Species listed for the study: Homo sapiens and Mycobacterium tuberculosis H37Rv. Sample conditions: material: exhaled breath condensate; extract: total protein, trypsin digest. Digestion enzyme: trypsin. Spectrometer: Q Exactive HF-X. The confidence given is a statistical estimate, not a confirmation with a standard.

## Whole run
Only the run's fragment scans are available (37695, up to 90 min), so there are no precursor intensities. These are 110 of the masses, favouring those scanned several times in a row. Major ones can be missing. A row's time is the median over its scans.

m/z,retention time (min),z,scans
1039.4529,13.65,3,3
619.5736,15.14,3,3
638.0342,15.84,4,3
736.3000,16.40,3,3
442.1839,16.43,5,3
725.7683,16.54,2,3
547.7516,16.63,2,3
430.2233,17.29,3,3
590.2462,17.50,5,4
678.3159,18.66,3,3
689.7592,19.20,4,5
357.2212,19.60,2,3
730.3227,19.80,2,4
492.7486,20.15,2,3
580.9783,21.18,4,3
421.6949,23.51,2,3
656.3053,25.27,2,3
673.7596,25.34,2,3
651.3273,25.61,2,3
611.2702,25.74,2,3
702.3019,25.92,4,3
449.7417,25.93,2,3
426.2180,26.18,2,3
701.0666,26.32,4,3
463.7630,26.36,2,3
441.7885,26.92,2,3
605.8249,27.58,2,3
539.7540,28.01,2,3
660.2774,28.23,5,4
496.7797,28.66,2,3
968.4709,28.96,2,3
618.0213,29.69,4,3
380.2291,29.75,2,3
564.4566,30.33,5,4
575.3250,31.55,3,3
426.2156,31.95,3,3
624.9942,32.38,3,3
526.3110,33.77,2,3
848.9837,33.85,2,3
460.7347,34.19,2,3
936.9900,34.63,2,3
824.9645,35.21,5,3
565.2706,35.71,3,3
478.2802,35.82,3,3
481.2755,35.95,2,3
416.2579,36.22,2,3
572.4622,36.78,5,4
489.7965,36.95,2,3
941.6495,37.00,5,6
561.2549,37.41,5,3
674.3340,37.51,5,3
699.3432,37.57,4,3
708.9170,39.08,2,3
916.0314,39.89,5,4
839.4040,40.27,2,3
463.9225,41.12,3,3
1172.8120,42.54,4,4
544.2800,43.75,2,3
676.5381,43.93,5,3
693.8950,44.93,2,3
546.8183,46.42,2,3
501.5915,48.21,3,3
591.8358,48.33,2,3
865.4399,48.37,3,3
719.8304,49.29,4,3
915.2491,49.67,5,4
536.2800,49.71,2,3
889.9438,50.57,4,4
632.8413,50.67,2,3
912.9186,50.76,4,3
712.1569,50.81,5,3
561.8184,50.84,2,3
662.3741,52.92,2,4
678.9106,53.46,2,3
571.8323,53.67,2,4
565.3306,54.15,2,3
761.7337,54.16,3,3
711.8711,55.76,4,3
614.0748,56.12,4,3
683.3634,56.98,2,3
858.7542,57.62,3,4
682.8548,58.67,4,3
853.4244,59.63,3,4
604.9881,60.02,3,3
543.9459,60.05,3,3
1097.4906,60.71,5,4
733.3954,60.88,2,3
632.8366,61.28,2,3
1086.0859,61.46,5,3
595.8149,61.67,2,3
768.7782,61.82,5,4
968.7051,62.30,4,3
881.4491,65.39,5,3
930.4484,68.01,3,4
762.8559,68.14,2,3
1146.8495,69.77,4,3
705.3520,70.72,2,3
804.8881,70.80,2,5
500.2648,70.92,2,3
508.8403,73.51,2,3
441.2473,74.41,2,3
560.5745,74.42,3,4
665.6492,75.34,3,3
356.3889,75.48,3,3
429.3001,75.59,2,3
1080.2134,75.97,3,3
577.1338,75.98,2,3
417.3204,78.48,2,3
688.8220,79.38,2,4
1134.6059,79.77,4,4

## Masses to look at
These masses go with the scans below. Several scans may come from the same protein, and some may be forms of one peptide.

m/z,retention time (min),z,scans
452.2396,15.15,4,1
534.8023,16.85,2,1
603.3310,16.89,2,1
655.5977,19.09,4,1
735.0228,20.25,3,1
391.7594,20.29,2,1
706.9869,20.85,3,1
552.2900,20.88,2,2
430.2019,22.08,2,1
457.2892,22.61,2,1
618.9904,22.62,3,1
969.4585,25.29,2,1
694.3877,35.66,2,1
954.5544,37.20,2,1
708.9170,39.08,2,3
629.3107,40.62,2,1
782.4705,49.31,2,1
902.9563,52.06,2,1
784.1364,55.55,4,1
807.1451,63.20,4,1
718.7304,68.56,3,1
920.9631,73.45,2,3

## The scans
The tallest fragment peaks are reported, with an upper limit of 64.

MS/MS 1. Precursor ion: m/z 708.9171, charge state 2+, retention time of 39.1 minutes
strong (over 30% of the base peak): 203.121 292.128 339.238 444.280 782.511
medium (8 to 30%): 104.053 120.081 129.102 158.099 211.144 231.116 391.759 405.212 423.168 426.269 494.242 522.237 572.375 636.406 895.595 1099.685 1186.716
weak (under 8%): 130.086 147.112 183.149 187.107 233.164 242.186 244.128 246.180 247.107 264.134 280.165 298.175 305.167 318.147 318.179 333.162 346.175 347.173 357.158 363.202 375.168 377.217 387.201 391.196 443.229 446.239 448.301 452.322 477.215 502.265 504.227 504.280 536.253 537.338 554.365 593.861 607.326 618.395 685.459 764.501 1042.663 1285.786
What each peak is: 147.112 y1 +K, 246.180 y2 +V, 444.280 y4 +PT, 572.375 y5 +K, 685.459 y6 +L, 782.511 y7 +P, 391.759 y7++, 895.595 y8 +I, 448.301 y8++, 1042.663 y9 +F, 1099.685 y10 +G, 1186.716 y11 +S, 593.861 y11++, 1285.786 y12 +V, 231.116 b2 +MV, 318.147 b3 +S, 375.168 b4 +G, 522.237 b5 +F, 129.102 y1-H2O, 130.086 y1-NH3, 426.269 y4-H2O, 554.365 y5-H2O, 764.501 y7-H2O, 357.158 b4-H2O, 504.227 b5-H2O, 203.121 a2, 347.173 a4, 494.242 a5, 183.149 int(IP-CO), 187.107 int(VS), 211.144 int(IP), 242.186 int(LK), 244.128 int(VSG), 280.165 int(PTV-H2O), 292.128 int(SGF), 298.175 int(PTV), 318.179 int(GFI), 339.238 int(PLK), 391.196 int(VSGF), 405.212 int(SGFI), 452.322 int(IPLK), 537.338 int(PLKPT), 636.406 int(PLKPTV), 104.053 imm M, 120.081 imm F
Candidate: MVSGFIPLKPTVK
Match confidence: 99%
Source protein: Alpha-2-macroglobulin (A2M, P01023) (or a close relative)

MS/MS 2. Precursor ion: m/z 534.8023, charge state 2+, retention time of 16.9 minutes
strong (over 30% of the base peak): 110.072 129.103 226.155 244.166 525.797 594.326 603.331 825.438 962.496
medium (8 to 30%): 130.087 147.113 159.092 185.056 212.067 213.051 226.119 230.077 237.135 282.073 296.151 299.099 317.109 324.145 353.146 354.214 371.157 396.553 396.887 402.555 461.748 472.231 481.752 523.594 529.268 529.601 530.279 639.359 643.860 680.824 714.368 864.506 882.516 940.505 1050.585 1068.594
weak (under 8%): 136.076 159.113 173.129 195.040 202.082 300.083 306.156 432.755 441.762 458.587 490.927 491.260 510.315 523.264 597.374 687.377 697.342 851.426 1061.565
What each peak is: 147.113 y1 +K, 244.166 y2 +P, 597.374 y5 +PQK, 882.516 y7 +ER, 441.762 y7++, 472.231 b3 +WER, 697.342 b5 +PQ, 825.438 b6 +K, 461.748 b7++ +P, 129.103 y1-H2O, 130.087 y1-NH3, 226.155 y2-H2O, 864.506 y7-H2O, 432.755 y7-H2O++, 525.797 precursor-H2O++, 1068.594 precursor, 354.214 int(PQK), 510.315 int(RPQK), 159.092 imm W
Candidate: WERPQKPK
Match confidence: 98%
Source protein: Alpha-2-macroglobulin (A2M, P01023)

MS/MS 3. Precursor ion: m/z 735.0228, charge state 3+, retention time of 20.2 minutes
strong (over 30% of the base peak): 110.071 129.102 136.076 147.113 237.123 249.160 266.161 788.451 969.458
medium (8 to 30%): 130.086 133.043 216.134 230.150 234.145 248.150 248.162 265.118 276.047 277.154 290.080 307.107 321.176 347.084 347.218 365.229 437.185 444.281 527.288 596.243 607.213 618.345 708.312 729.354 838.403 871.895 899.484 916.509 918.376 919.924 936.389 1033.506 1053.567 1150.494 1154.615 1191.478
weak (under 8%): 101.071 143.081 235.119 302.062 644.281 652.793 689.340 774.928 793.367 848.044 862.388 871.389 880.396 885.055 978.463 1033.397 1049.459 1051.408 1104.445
What each peak is: 147.113 y1 +K, 248.162 y2 +T, 444.281 y4 +PV, 618.345 y6 +SS, 788.451 y8 +GL, 916.509 y9 +Q, 1053.567 y10 +H, 527.288 y10++, 1154.615 y11 +T, 919.924 y16++, 969.458 y17++ +V, 1033.506 y18++ +K, 689.340 y18+++, 266.161 b2 +HK, 365.229 b3 +V, 1049.459 b8, 1150.494 b9 +T, 644.281 b10++ +H, 708.312 b11++ +Q, 793.367 b13++ +GL, 880.396 b15++ +SS, 978.463 b17++ +PV, 129.102 y1-H2O, 130.086 y1-NH3, 230.150 y2-H2O, 899.484 y9-NH3, 248.150 b2-H2O, 347.218 b3-H2O, 871.389 b15-H2O++, 729.354 precursor-NH3+++, 101.071 imm Q, 110.071 imm H, 136.076 imm Y, 871.895 b15-H2O++ iso1
Candidate: HKVYAC(cys)EVTHQGLSSPVTK
Match confidence: 85%
Source protein: Immunoglobulin kappa light chain (P0DOX7) (or a close relative)

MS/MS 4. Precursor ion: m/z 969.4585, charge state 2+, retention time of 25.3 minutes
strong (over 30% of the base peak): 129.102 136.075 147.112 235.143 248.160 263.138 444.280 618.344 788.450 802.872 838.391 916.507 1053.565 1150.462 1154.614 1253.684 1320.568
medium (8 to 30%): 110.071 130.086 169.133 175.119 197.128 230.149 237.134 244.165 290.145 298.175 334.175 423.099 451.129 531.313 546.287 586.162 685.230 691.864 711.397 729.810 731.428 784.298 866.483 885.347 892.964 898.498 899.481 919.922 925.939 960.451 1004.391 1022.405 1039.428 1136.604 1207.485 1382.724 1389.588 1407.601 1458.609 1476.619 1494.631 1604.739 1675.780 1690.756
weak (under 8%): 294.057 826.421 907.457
Compared with scan 3, this peptide measures about 265.14 Da lighter. Shared peaks include that scan's y2, y4, y6, y8, y9, y10, y11 and y16++. Moved by the same mass: scan 3's b8 to 784.298 (b6 here), b9 to 885.347 (b7 here).
What each peak is: 147.112 y1 +K, 248.160 y2 +T, 444.280 y4 +PV, 531.313 y5 +S, 618.344 y6 +S, 731.428 y7 +L, 788.450 y8 +G, 916.507 y9 +Q, 1053.565 y10 +H, 1154.614 y11 +T, 1253.684 y12 +V, 1382.724 y13 +E, 691.864 y13++, 1604.739 y14 +C(cys), 802.872 y14++, 1675.780 y15 +A, 838.391 y15++, 919.922 y16++ +Y, 263.138 b2 +VY, 334.175 b3 +A, 685.230 b5 +C(cys)E, 784.298 b6 +V, 885.347 b7 +T, 1022.405 b8 +H, 1150.462 b9 +Q, 1207.485 b10 +G, 1320.568 b11 +L, 1407.601 b12 +S, 1494.631 b13 +S, 1690.756 b15 +PV, 129.102 y1-H2O, 130.086 y1-NH3, 230.149 y2-H2O, 898.498 y9-H2O, 899.481 y9-NH3, 1136.604 y11-H2O, 1004.391 b8-H2O, 1389.588 b12-H2O, 1476.619 b13-H2O, 235.143 a2, 960.451 precursor-H2O++, 169.133 int(PV-CO), 197.128 int(PV), 294.057 int(AC(cys)), 298.175 int(PVT), 423.099 int(AC(cys)E), 451.129 int(C(cys)EV), 586.162 int(YAC(cys)E), 110.071 imm H, 136.075 imm Y
Candidate: VYAC(cys)EVTHQGLSSPVTK
Match confidence: 90%
Source protein: Immunoglobulin kappa light chain (P0DOX7) (or a close relative)

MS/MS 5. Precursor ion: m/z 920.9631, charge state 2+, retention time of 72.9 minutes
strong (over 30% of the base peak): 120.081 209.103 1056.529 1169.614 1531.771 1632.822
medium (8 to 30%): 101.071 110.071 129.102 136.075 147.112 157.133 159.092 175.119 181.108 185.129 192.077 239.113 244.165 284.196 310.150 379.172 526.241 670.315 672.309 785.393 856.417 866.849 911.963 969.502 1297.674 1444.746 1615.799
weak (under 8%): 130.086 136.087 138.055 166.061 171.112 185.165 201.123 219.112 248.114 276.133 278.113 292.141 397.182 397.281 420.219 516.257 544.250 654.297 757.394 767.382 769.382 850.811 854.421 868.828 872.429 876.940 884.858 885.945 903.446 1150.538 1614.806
What each peak is: 175.119 y1 +R, 420.219 y4 +TGS, 670.315 y6 +SY, 769.382 y7 +V, 856.417 y8 +S, 969.502 y9 +L, 1056.529 y10 +S, 1169.614 y11 +I, 1297.674 y12 +Q, 1444.746 y13 +F, 1531.771 y14 +S, 1632.822 y15 +T, 209.103 b2 +AH, 310.150 b3 +T, 397.182 b4 +S, 544.250 b5 +F, 672.309 b6 +Q, 785.393 b7 +I, 872.429 b8 +S, 1614.806 y15-H2O, 1615.799 y15-NH3, 292.141 b3-H2O, 379.172 b4-H2O, 526.241 b5-H2O, 654.297 b6-H2O, 767.382 b7-H2O, 854.421 b8-H2O, 181.108 a2, 516.257 a5, 757.394 a7, 911.963 precursor-H2O++, 201.123 int(IS), 239.113 int(HT), 276.133 int(FQ), 101.071 imm Q, 110.071 imm H, 120.081 imm F, 136.075 imm Y
Candidate: AHTSFQISLSVSYTGSR
Match confidence: 99%
Source protein: Alpha-2-macroglobulin (A2M, P01023)

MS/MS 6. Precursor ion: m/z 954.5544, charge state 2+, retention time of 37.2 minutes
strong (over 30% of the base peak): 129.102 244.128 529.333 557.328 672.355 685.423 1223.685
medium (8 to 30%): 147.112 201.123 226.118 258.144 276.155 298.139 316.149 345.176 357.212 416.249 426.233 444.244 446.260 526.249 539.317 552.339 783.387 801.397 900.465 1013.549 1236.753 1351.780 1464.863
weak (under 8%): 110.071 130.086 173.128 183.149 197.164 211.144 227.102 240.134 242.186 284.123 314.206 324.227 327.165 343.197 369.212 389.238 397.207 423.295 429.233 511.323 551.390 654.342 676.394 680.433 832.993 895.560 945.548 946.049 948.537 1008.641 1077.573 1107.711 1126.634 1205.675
What each peak is: 147.112 y1 +K, 276.155 y2 +E, 389.238 y3 +L, 446.260 y4 +G, 672.355 y6 +PE, 801.397 y7 +E, 900.465 y8 +V, 1013.549 y9 +L, 1126.634 y10 +L, 1223.685 y11 +P, 1351.780 y12 +K, 676.394 y12++, 1464.863 y13 +I, 832.993 y15++ +TV, 244.128 b2 +KD, 345.176 b3 +T, 444.244 b4 +V, 557.328 b5 +I, 685.423 b6 +K, 895.560 b8 +PL, 1008.641 b9 +L, 1107.711 b10 +V, 1236.753 b11 +E, 129.102 y1-H2O, 130.086 y1-NH3, 258.144 y2-H2O, 429.233 y4-NH3, 654.342 y6-H2O, 783.387 y7-H2O, 1205.675 y11-H2O, 226.118 b2-H2O, 227.102 b2-NH3, 327.165 b3-H2O, 426.233 b4-H2O, 539.317 b5-H2O, 416.249 a4, 529.333 a5, 945.548 precursor-H2O++, 946.049 precursor-NH3++, 173.128 int(TV-CO), 183.149 int(PL-CO), 201.123 int(TV), 211.144 int(PL), 242.186 int(IK), 284.123 int(PEG), 298.139 int(DTV-H2O), 314.206 int(TVI), 316.149 int(DTV), 324.227 int(PLL), 397.207 int(PEGL), 423.295 int(PLLV), 526.249 int(PEGLE), 552.339 int(PLLVE)
Candidate: KDTVIKPLLVEPEGLEK
Match confidence: 99%
Source protein: Alpha-2-macroglobulin (A2M, P01023)

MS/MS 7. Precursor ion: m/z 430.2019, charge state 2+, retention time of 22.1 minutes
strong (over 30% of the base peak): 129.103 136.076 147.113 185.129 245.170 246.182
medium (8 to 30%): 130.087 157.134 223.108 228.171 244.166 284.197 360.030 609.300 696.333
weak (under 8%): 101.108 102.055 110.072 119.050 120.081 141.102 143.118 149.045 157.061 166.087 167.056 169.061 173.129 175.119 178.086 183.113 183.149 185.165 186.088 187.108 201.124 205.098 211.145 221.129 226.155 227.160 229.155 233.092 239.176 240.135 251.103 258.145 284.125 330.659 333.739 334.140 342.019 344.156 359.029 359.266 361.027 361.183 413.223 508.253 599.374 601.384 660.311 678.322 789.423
What each peak is: 175.119 y1 +R, 361.183 y3 +GE, 508.253 y4 +F, 609.300 y5 +T, 696.333 y6 +S, 251.103 b2 +YS, 344.156 y3-NH3, 678.322 y6-H2O, 233.092 b2-H2O, 334.140 b3-H2O, 223.108 a2, 102.055 imm E, 120.081 imm F, 136.076 imm Y
Candidate: YSTFGER
Match confidence: 90%
Source protein: Alpha-2-macroglobulin (A2M, P01023) (or a close relative)

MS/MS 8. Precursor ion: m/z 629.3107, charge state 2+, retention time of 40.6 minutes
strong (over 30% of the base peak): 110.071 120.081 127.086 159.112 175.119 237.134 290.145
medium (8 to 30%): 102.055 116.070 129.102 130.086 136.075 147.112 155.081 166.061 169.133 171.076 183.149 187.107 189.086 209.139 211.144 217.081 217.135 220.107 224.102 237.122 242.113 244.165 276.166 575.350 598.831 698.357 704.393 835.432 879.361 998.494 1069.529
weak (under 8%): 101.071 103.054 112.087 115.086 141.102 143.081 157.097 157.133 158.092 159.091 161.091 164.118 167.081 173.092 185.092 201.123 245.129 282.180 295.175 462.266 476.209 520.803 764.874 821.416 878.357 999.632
What each peak is: 175.119 y1 +R, 462.266 y4 +SSL, 575.350 y5 +L, 704.393 y6 +E, 835.432 y7 +M, 998.494 y8 +Y, 1069.529 y9 +A, 189.086 b2 +ST, 158.092 y1-NH3, 171.076 b2-H2O, 242.113 b3-H2O, 161.091 a2, 102.055 imm E, 112.087 imm R-NH3, 136.075 imm Y
Candidate: STAYMELSSLR
Match confidence: 99%
Source protein: Immunoglobulin heavy variable 1-69D (IGHV1-69D, A0A0B4J2H0) (or a close relative)

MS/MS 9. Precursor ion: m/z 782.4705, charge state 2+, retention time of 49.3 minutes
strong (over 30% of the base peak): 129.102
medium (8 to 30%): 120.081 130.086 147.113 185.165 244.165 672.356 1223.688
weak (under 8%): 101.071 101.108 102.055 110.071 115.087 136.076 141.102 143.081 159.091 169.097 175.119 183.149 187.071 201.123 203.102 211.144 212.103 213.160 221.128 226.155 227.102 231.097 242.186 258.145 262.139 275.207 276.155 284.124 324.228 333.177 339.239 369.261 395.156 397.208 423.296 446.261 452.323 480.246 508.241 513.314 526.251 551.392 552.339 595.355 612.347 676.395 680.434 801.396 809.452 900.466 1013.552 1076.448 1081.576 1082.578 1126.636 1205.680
Against scan 6, this peptide measures about 344.17 Da lighter. Shared peaks include that scan's y4, y6, y7, y8, y9, y10, y11 and y12++. Shifted by that mass: scan 6's b5 to 213.160 (b2 here), b8 to 551.392 (b5 here).
What each peak is: 147.113 y1 +K, 276.155 y2 +E, 446.261 y4 +GL, 672.356 y6 +PE, 801.396 y7 +E, 900.466 y8 +V, 1013.552 y9 +L, 1126.636 y10 +L, 1223.688 y11 +P, 612.347 y11++, 676.395 y12++ +K, 213.160 b2 +VI, 551.392 b5 +KPL, 129.102 y1-H2O, 130.086 y1-NH3, 258.145 y2-H2O, 1205.680 y11-H2O, 324.228 b3-NH3, 185.165 a2, 284.124 int(PEG), 339.239 int(IKP), 397.208 int(PEGL), 423.296 int(PLLV), 452.323 int(IKPL), 526.251 int(PEGLE), 552.339 int(PLLVE), 101.108 imm K, 102.055 imm E
Candidate: VIKPLLVEPEGLEK
Match confidence: 99%
Source protein: Alpha-2-macroglobulin (A2M, P01023)

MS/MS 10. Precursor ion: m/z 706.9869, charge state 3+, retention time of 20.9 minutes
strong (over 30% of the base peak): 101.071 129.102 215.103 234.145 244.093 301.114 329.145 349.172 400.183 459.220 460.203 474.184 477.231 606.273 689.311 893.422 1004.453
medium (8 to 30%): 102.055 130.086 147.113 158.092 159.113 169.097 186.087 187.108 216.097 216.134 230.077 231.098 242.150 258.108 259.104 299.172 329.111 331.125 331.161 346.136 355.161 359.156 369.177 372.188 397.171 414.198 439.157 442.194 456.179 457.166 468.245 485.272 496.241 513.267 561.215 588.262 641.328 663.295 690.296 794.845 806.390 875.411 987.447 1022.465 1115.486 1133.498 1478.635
What each peak is: 147.113 y1 +K, 234.145 y2 +S, 349.172 y3 +D, 477.231 y4 +Q, 606.273 y5 +E, 806.390 y7 +VT, 893.422 y8 +S, 1022.465 y9 +E, 1133.498 y10 +Q(-nh3), 1478.635 y14, 215.103 b2 +VD, 329.145 b3 +N, 400.183 b4 +A, 513.267 b5 +L, 641.328 b6 +Q, 129.102 y1-H2O, 130.086 y1-NH3, 216.134 y2-H2O, 331.161 y3-H2O, 459.220 y4-H2O, 460.203 y4-NH3, 588.262 y5-H2O, 689.311 y6-H2O, 690.296 y6-NH3, 875.411 y8-H2O, 1004.453 y9-H2O, 1115.486 y10-H2O, 794.845 y15-H2O++, 496.241 b5-NH3, 187.108 a2, 372.188 a4, 485.272 a5, 158.092 int(NA-CO), 186.087 int(NA), 216.097 int(QS), 230.077 int(DN), 231.098 int(TE), 242.150 int(LQ), 244.093 int(QD), 258.108 int(EQ), 259.104 int(SGN), 299.172 int(NAL), 301.114 int(DNA), 331.125 int(QDS), 346.136 int(SGNS), 359.156 int(TEQ), 414.198 int(DNAL), 474.184 int(TEQD), 101.071 imm Q, 102.055 imm E
Candidate: VDNALQSGNSQ(-nh3)ESVTEQDSK
Match confidence: 45%
Other contenders: VDNALQSGN(-nh3)SQESVTEQDSK (confidence 25%)
The peaks do not settle the modification site.
Source protein: Immunoglobulin kappa light chain (P0DOX7) (or a close relative), if the peptide is right

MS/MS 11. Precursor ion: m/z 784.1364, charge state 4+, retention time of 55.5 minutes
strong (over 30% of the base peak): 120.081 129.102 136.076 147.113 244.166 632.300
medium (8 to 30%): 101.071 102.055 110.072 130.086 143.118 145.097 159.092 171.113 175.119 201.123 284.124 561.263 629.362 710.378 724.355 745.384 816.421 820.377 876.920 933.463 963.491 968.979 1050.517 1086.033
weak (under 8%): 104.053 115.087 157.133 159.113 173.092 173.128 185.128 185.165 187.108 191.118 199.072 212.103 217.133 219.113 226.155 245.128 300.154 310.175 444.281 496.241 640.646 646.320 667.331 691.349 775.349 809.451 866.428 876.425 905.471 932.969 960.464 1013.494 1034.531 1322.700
What each peak is: 147.113 y1 +K, 561.263 y5, 632.300 y6 +A, 745.384 y7 +L, 816.421 y8 +A, 963.491 y9 +F, 1034.531 y10 +A, 173.092 b2 +TA, 820.377 b15++, 876.920 b16++ +L, 933.463 b17++ +L, 968.979 b18++ +A, 646.320 b18+++, 1050.517 b19++ +Y, 1086.033 b20++ +A, 724.355 b20+++, 129.102 y1-H2O, 130.086 y1-NH3, 284.124 b3-NH3, 960.464 b18-NH3++, 145.097 a2, 157.133 int(AL-CO), 185.128 int(AL), 191.118 int(AF-CO), 219.113 int(AF), 101.071 imm Q, 102.055 imm E, 110.072 imm H, 120.081 imm F, 136.076 imm Y
Candidate: TAQEGDHGSHVYTK(cam)ALLAYAFALAGNQDK
Match confidence: 15%
Other contenders: TAQEGDH(cam)GSHVYTKALLAYAFALAGNQDK (confidence 10%); TAQEGDHGSH(cam)VYTKALLAYAFALAGNQDK (confidence 10%)
The peaks do not settle the modification site.
Source protein: Alpha-2-macroglobulin (A2M, P01023), if the peptide is right

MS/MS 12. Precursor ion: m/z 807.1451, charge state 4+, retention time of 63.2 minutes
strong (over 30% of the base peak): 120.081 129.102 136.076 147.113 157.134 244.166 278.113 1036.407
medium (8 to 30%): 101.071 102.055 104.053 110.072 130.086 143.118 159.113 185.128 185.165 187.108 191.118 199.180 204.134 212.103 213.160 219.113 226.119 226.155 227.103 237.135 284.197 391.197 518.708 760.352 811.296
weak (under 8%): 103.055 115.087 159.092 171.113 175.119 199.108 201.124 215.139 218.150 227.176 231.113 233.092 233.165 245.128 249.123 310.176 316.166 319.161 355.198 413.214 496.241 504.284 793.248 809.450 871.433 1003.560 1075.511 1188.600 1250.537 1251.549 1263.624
What each peak is: 147.113 y1 +K, 244.166 y2 +P, 187.108 y3++ +E, 811.296 y6 +TC(cys)D, 1036.407 y8 +PQ, 518.708 y8++, 1250.537 y10 +TL, 278.113 b2 +YN, 391.197 b3 +I, 504.284 b4 +L, 1263.624 b10, 129.102 y1-H2O, 130.086 y1-NH3, 226.155 y2-H2O, 355.198 y3-H2O, 143.118 int(LG-CO), 157.134 int(AL-CO), 171.113 int(LG), 185.128 int(AL), 191.118 int(FA-CO), 199.108 int(PE-CO), 199.180 int(IL-CO), 215.139 int(TL), 219.113 int(FA), 226.119 int(PQ), 227.103 int(PE), 227.176 int(IL), 245.128 int(FP), 316.166 int(PFA), 760.352 int(PEKEEF), 793.248 int(PQTC(cys)DE), 101.071 imm Q, 102.055 imm E, 120.081 imm F, 136.076 imm Y, 1251.549 y10 iso1
Candidate: YNILPEKEEFPFALGVQTLPQTC(cys)DEPK
Match confidence: 40%
Source protein: Alpha-2-macroglobulin (A2M, P01023), if the peptide is right

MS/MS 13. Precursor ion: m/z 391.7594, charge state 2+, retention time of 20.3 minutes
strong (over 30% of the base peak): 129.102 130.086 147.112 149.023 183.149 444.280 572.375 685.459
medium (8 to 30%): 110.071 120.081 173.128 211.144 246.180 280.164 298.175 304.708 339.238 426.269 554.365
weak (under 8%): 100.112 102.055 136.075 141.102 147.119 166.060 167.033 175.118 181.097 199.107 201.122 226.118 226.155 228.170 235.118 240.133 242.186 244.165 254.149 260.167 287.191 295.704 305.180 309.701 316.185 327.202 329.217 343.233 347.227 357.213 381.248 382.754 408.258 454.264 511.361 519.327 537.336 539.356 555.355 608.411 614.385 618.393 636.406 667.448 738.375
Relative to scan 1, the neutral mass is about 634.32 Da lighter. Shared peaks include scan 1's y1, y2, y4, y5 and y6.
What each peak is: 147.112 y1 +K, 246.180 y2 +V, 347.227 y3 +T, 444.280 y4 +P, 572.375 y5 +K, 685.459 y6 +L, 343.233 y6++, 211.144 b2 +PL, 339.238 b3 +K, 537.336 b5 +PT, 636.406 b6 +V, 129.102 y1-H2O, 130.086 y1-NH3, 228.170 y2-H2O, 329.217 y3-H2O, 426.269 y4-H2O, 554.365 y5-H2O, 667.448 y6-H2O, 519.327 b5-H2O, 260.167 b5-H2O++, 618.393 b6-H2O, 309.701 b6-H2O++, 183.149 a2, 608.411 a6, 382.754 precursor-H2O++, 173.128 int(TV-CO), 181.097 int(PT-H2O), 199.107 int(PT), 201.122 int(TV), 226.155 int(KP), 242.186 int(LK), 280.164 int(PTV-H2O), 298.175 int(PTV), 327.202 int(KPT)
Candidate: PLKPTVK
Match confidence: 99%
Source protein: Alpha-2-macroglobulin (A2M, P01023) (or a close relative)

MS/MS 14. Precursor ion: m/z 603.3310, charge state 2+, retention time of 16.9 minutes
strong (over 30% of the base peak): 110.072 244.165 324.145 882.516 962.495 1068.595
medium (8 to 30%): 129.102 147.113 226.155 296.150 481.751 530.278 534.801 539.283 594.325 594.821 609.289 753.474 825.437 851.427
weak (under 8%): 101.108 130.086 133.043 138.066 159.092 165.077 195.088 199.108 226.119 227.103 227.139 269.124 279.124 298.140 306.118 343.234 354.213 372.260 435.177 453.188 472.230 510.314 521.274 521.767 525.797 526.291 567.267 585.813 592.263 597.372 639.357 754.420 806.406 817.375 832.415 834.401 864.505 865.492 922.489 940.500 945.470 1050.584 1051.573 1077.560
Against scan 2, the neutral mass is about 137.06 Da heavier. Recurring here: that scan's y1, y2, y5 and y7. Shifted by that mass, divided by the ion's charge: that scan's b3 to 609.289 (b4 here), b5 to 834.401 (b6 here), b6 to 962.495 (b7 here), b7++ to 530.278 (b8++ here).
What each peak is: 147.113 y1 +K, 244.165 y2 +P, 372.260 y3 +K, 597.372 y5 +PQ, 753.474 y6 +R, 882.516 y7 +E, 1068.595 y8 +W, 534.801 y8++, 324.145 b2 +HW, 453.188 b3 +E, 609.289 b4 +R, 834.401 b6 +PQ, 962.495 b7 +K, 481.751 b7++, 530.278 b8++ +P, 129.102 y1-H2O, 130.086 y1-NH3, 226.155 y2-H2O, 227.139 y2-NH3, 864.505 y7-H2O, 865.492 y7-NH3, 1050.584 y8-H2O, 1051.573 y8-NH3, 525.797 y8-H2O++, 526.291 y8-NH3++, 435.177 b3-H2O, 592.263 b4-NH3, 817.375 b6-NH3, 945.470 b7-NH3, 521.274 b8-H2O++, 521.767 b8-NH3++, 296.150 a2, 806.406 a6, 594.325 precursor-H2O++, 594.821 precursor-NH3++, 226.119 int(PQ), 354.213 int(PQK), 472.230 int(WER), 510.314 int(RPQK), 101.108 imm K, 110.072 imm H, 159.092 imm W
Candidate: HWERPQKPK
Match confidence: 99%
Source protein: Alpha-2-macroglobulin (A2M, P01023)

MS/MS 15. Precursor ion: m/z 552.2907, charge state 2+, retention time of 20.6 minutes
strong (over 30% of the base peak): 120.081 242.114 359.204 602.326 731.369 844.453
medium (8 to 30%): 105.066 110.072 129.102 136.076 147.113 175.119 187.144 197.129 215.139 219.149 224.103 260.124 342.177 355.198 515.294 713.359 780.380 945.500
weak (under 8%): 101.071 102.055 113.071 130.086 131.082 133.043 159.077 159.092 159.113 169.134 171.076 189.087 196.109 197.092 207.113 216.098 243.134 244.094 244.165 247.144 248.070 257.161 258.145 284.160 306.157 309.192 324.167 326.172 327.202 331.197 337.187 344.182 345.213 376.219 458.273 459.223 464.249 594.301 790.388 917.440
What each peak is: 175.119 y1 +R, 359.204 y3 +PS, 458.273 y4 +V, 515.294 y5 +G, 602.326 y6 +S, 731.369 y7 +E, 844.453 y8 +L, 945.500 y9 +T, 159.077 b2 +AS, 260.124 b3 +T, 342.177 y3-NH3, 713.359 y7-H2O, 464.249 y9-H2O++, 242.114 b3-H2O, 355.198 b4-H2O, 131.082 a2, 169.134 int(VP-CO), 171.076 int(ST-H2O), 187.144 int(TL-CO), 189.087 int(ST), 197.129 int(VP), 215.139 int(TL), 243.134 int(LE), 284.160 int(VPS), 326.172 int(TLE-H2O), 344.182 int(TLE), 102.055 imm E
Candidate: ASTLESGVPSR
Match confidence: 99%

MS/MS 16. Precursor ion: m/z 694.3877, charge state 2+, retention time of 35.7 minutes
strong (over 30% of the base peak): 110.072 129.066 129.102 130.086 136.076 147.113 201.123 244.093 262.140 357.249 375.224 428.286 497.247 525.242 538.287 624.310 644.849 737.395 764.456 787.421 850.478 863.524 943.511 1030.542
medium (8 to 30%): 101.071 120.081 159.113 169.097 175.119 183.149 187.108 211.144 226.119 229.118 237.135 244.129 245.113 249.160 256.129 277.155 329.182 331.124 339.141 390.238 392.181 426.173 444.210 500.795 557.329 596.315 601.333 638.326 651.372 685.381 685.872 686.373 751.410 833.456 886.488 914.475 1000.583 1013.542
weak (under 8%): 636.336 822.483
What each peak is: 147.113 y1 +K, 262.140 y2 +D, 375.224 y3 +L, 538.287 y4 +Y, 651.372 y5 +I, 764.456 y6 +L, 863.524 y7 +V, 1000.583 y8 +H, 500.795 y8++, 601.333 y10++ +SN, 644.849 y11++ +S, 187.108 b2 +VS, 525.242 b5 +SNH, 624.310 b6 +V, 737.395 b7 +L, 850.478 b8 +I, 1013.542 b9 +Y, 129.102 y1-H2O, 130.086 y1-NH3, 244.129 y2-H2O, 245.113 y2-NH3, 636.336 y11-NH3++, 169.097 b2-H2O, 256.129 b3-H2O, 833.456 b8-NH3, 159.113 a2, 497.247 a5, 596.315 a6, 822.483 a8, 685.381 precursor-H2O++, 685.872 precursor-NH3++, 201.123 int(LD-CO), 229.118 int(LD), 237.135 int(HV), 249.160 int(IY-CO), 277.155 int(IY), 339.141 int(SNH), 390.238 int(LIY), 392.181 int(YLD), 426.173 int(SSNH), 110.072 imm H, 136.076 imm Y, 686.373 precursor-NH3++ iso1
Candidate: VSSNHVLIYLDK
Match confidence: 90%
Source protein: Alpha-2-macroglobulin (A2M, P01023)

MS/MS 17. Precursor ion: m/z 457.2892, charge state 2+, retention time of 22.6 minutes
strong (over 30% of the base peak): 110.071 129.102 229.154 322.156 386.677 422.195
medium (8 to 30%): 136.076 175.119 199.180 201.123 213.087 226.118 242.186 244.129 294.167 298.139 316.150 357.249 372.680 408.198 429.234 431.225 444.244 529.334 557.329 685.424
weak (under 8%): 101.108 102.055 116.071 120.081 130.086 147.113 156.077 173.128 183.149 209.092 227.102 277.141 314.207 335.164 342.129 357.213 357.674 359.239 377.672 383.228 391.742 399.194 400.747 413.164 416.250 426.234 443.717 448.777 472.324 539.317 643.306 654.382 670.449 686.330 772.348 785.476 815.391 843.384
Relative to scan 6, this peptide measures about 994.53 Da lighter. Recurring here: scan 6's b2, b4, b5 and b6. Moved by the same mass: scan 6's y11 to 229.154 (y2 here), y12 to 357.249 (y3 here).
What each peak is: 229.154 y2 +PL, 357.249 y3 +K, 670.449 y6 +TVI, 785.476 y7 +D, 244.129 b2 +KD, 444.244 b4 +TV, 557.329 b5 +I, 685.424 b6 +K, 391.742 b7++ +P, 226.118 b2-H2O, 227.102 b2-NH3, 426.234 b4-H2O, 539.317 b5-H2O, 383.228 b7-NH3++, 101.108 a1, 416.250 a4, 529.334 a5, 448.777 precursor-NH3++, 298.139 int(DTV-H2O), 314.207 int(TVI), 316.150 int(DTV), 429.234 int(DTVI)
Candidate: KDTVIKPL
Match confidence: 99%
Source protein: Alpha-2-macroglobulin (A2M, P01023)

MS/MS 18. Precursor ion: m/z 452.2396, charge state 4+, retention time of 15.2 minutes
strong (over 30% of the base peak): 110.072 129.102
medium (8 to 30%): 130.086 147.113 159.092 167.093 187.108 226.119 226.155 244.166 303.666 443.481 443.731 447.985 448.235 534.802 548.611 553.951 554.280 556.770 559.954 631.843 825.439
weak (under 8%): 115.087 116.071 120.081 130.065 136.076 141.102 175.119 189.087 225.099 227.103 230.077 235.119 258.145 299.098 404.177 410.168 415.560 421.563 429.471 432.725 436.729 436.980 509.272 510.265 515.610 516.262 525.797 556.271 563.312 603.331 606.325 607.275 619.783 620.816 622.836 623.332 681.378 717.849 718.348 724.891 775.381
What each peak is: 147.113 y1 +K, 244.166 y2 +P, 534.802 y8++, 631.843 y9++ +H(cam), 421.563 y9+++, 681.378 y10++ +V, 724.891 y11++ +S, 559.954 y13+++ +DN, 717.849 b11++, 553.951 b13+++ +KP, 129.102 y1-H2O, 130.086 y1-NH3, 226.155 y2-H2O, 525.797 y8-H2O++, 622.836 y9-H2O++, 623.332 y9-NH3++, 226.119 b2-H2O, 227.103 b2-NH3, 447.985 precursor-NH3++++, 110.072 imm H, 159.092 imm W, 448.235 precursor-NH3++++ iso1, 554.280 b13+++ iso1, 718.348 b11++ iso1
Candidate: KDNSVH(cam)WERPQKPK
Match confidence: 50%
Other contenders: KDNSVHWERPQK(cam)PK (confidence 15%); KDNSVHWE(cam)RPQKPK (confidence 5%)
The peaks do not settle the modification site.
Source protein: Alpha-2-macroglobulin (A2M, P01023), if the peptide is right

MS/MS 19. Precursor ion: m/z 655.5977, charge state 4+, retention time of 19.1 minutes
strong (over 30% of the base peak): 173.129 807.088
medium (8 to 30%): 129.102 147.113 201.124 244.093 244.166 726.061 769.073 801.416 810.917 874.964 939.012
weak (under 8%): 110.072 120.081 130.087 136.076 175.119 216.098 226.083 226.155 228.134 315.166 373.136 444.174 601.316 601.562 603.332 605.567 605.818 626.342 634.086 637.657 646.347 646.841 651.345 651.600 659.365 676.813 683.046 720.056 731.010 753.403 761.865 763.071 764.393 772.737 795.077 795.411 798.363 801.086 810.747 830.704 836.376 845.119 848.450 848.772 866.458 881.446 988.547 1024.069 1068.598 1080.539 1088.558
Against scan 14, this peptide measures about 1413.71 Da heavier. The peaks in common include that scan's y1, y2 and y8.
What each peak is: 147.113 y1 +K, 244.166 y2 +P, 1068.598 y8, 603.332 y9++ +H, 753.403 y12++ +NSV, 810.917 y13++ +D, 874.964 y14++ +K, 939.012 y15++ +K, 626.342 y15+++, 988.547 y16++ +V, 659.365 y16+++, 1024.069 y17++ +A, 683.046 y17+++, 726.061 y18+++ +E, 769.073 y19+++ +E, 807.088 y20+++ +N, 605.567 y20++++, 201.124 b2 +SL, 315.166 b3 +N, 129.102 y1-H2O, 130.087 y1-NH3, 226.155 y2-H2O, 866.458 y14-NH3++, 173.129 a2, 651.345 precursor-NH3++++, 216.098 int(NE-CO), 226.083 int(NE-H2O), 228.134 int(LN), 244.093 int(NE), 373.136 int(NEE), 444.174 int(NEEA), 110.072 imm H, 605.818 y20++++ iso1, 651.600 precursor-NH3++++ iso1
Candidate: SLNEEAVKKDNSVHWERPQKPK
Match confidence: 99%
Source protein: Alpha-2-macroglobulin (A2M, P01023)

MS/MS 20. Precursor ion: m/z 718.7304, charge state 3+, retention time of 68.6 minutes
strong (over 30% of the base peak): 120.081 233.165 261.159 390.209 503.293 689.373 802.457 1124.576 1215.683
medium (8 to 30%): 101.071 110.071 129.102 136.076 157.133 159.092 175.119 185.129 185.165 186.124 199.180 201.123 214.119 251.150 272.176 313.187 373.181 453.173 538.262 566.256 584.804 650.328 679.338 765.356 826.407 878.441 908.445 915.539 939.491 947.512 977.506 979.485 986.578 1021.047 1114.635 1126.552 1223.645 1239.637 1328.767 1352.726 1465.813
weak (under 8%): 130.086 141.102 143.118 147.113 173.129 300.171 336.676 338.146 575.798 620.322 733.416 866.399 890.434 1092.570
What each peak is: 175.119 y1 +R, 390.209 y3 +SQ, 503.293 y4 +L, 689.373 y5 +W, 802.457 y6 +I, 915.539 y7 +L, 986.578 y8 +A, 1114.635 y9 +Q, 1215.683 y10 +T, 1328.767 y11 +I, 947.512 y16++, 1021.047 y17++ +F, 261.159 b2 +IF, 826.407 b7, 939.491 b8 +I, 584.804 b10++ +TQ, 1239.637 b11 +A, 620.322 b11++, 1352.726 b12 +L, 1465.813 b13 +I, 373.181 y3-NH3, 336.676 y5-NH3++, 575.798 b10-H2O++, 233.165 a2, 157.133 int(AL-CO), 173.129 int(LS-CO), 185.129 int(AL), 201.123 int(LS), 251.150 int(HI), 272.176 int(IW-CO), 300.171 int(IW), 313.187 int(QAL), 338.146 int(EAH), 453.173 int(DEAH), 101.071 imm Q, 110.071 imm H, 120.081 imm F, 159.092 imm W
Candidate: IFIDEAHITQALIWLSQR
Match confidence: 99%
Source protein: Alpha-2-macroglobulin (A2M, P01023)

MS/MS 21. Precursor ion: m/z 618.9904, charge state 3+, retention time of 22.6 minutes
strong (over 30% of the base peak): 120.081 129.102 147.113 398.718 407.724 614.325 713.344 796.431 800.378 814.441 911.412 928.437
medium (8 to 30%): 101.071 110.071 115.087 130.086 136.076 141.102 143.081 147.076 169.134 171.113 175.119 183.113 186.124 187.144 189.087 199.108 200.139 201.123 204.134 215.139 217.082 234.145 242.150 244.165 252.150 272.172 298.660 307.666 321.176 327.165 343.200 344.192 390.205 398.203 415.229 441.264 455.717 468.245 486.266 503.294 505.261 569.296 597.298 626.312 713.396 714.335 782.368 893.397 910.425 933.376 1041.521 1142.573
What each peak is: 147.113 y1 +K, 234.145 y2 +S, 321.176 y3 +S, 468.245 y4 +F, 569.296 y5 +T, 626.312 y6 +G, 713.344 y7 +S, 800.378 y8 +S, 928.437 y9 +Q, 1041.521 y10 +I, 1142.573 y11 +T, 344.192 b3 +TGK(cam), 415.229 b4 +A, 486.266 b5 +A, 614.325 b6 +Q, 307.666 b6++, 713.396 b7 +V, 814.441 b8 +T, 407.724 b8++, 129.102 y1-H2O, 130.086 y1-NH3, 782.368 y8-H2O, 910.425 y9-H2O, 911.412 y9-NH3, 455.717 y9-H2O++, 327.165 b3-NH3, 398.203 b4-NH3, 597.298 b6-NH3, 298.660 b6-H2O++, 796.431 b8-H2O, 398.718 b8-H2O++, 115.087 int(AA-CO), 143.081 int(AA), 183.113 int(VT-H2O), 187.144 int(TI-CO), 201.123 int(VT), 215.139 int(TI), 242.150 int(IQ), 343.200 int(TIQ), 101.071 imm Q, 120.081 imm F
Candidate: TGK(cam)AAQVTIQSSGTFSSK
Match confidence: 40%
Other contenders: (cam)-TGKAAQVTIQSSGTFSSK (confidence 35%)
The peaks do not settle the modification site.
Source protein: Alpha-2-macroglobulin (A2M, P01023), if the peptide is right

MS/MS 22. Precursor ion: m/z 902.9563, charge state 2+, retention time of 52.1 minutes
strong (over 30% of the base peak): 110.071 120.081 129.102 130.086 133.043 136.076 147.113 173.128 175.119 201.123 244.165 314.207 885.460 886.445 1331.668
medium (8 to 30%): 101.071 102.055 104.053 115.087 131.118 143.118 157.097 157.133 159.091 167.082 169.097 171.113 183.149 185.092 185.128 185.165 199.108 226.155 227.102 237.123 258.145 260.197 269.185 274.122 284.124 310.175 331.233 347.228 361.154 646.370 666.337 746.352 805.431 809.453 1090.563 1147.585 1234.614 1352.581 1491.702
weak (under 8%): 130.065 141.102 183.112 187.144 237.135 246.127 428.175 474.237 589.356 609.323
What each peak is: 147.113 y1 +K, 260.197 y2 +L, 347.228 y3 +S, 589.356 y5 +EL, 805.431 y7 +SE, 1090.563 y10 +GEV, 1147.585 y11 +G, 1234.614 y12 +S, 1331.668 y13 +P, 666.337 y13++, 1491.702 y14 +C(cam), 746.352 y14++, 201.123 b2 +SL, 314.207 b3 +L, 474.237 b4 +C(cam), 129.102 y1-H2O, 130.086 y1-NH3, 183.112 b2-H2O, 173.128 a2, 428.175 int(PSGGE), 102.055 imm E, 133.043 imm C(cam)
Candidate: SLLC(cam)PSGGEVSEELSLK
Match confidence: 99%
Source protein: Alpha-2-macroglobulin (A2M, P01023)

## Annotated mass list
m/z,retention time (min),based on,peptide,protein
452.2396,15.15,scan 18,KDNSVH(cam)WERPQKPK (only a guess),"A2M, if the peptide is right"
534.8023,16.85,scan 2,WERPQKPK,A2M
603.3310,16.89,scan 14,HWERPQKPK,A2M
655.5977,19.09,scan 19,SLNEEAVKKDNSVHWERPQKPK,A2M
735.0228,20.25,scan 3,HKVYAC(cys)EVTHQGLSSPVTK,Immunoglobulin kappa light chain (P0DOX7) (or a close relative)
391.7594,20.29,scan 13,PLKPTVK,A2M (or a close relative)
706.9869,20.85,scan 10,VDNALQSGNSQ(-nh3)ESVTEQDSK (only a guess),"Immunoglobulin kappa light chain (P0DOX7) (or a close relative), if the peptide is right"
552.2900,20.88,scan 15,ASTLESGVPSR,-
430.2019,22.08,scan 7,YSTFGER,A2M (or a close relative)
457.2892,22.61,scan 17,KDTVIKPL,A2M
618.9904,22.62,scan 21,TGK(cam)AAQVTIQSSGTFSSK (only a guess),"A2M, if the peptide is right"
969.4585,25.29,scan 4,VYAC(cys)EVTHQGLSSPVTK,Immunoglobulin kappa light chain (P0DOX7) (or a close relative)
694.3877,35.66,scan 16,VSSNHVLIYLDK,A2M
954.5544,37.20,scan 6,KDTVIKPLLVEPEGLEK,A2M
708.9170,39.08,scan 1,MVSGFIPLKPTVK,A2M (or a close relative)
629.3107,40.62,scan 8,STAYMELSSLR,IGHV1-69D (or a close relative)
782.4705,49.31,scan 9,VIKPLLVEPEGLEK,A2M
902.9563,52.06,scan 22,SLLC(cam)PSGGEVSEELSLK,A2M
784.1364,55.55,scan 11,TAQEGDHGSHVYTK(cam)ALLAYAFALAGNQDK (only a guess),"A2M, if the peptide is right"
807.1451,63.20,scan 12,YNILPEKEEFPFALGVQTLPQTC(cys)DEPK (only a guess),"A2M, if the peptide is right"
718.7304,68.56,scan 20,IFIDEAHITQALIWLSQR,A2M
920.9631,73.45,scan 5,AHTSFQISLSVSYTGSR,A2M

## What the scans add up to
- Scans 1, 2, 5, 6, 7, 9, 13, 14, 16, 17, 19, 20 and 22: 13 peptides of Alpha-2-macroglobulin (A2M, P01023). These scans cover residues 896-912, 918-934, 1025-1031, 1056-1073, 1169-1190, 1357-1373, 1385-1397 and 1410-1421 of its 1474 residues. 3 of the peptides could also come from a close relative. Scans 11, 12, 18 and 21 may belong here too.
- Scans 3 and 4: 2 peptides of Immunoglobulin kappa light chain (P0DOX7). These scans cover residues 189-207 of its 214 residues. Each could also come from a close relative. Scan 10 may belong here too.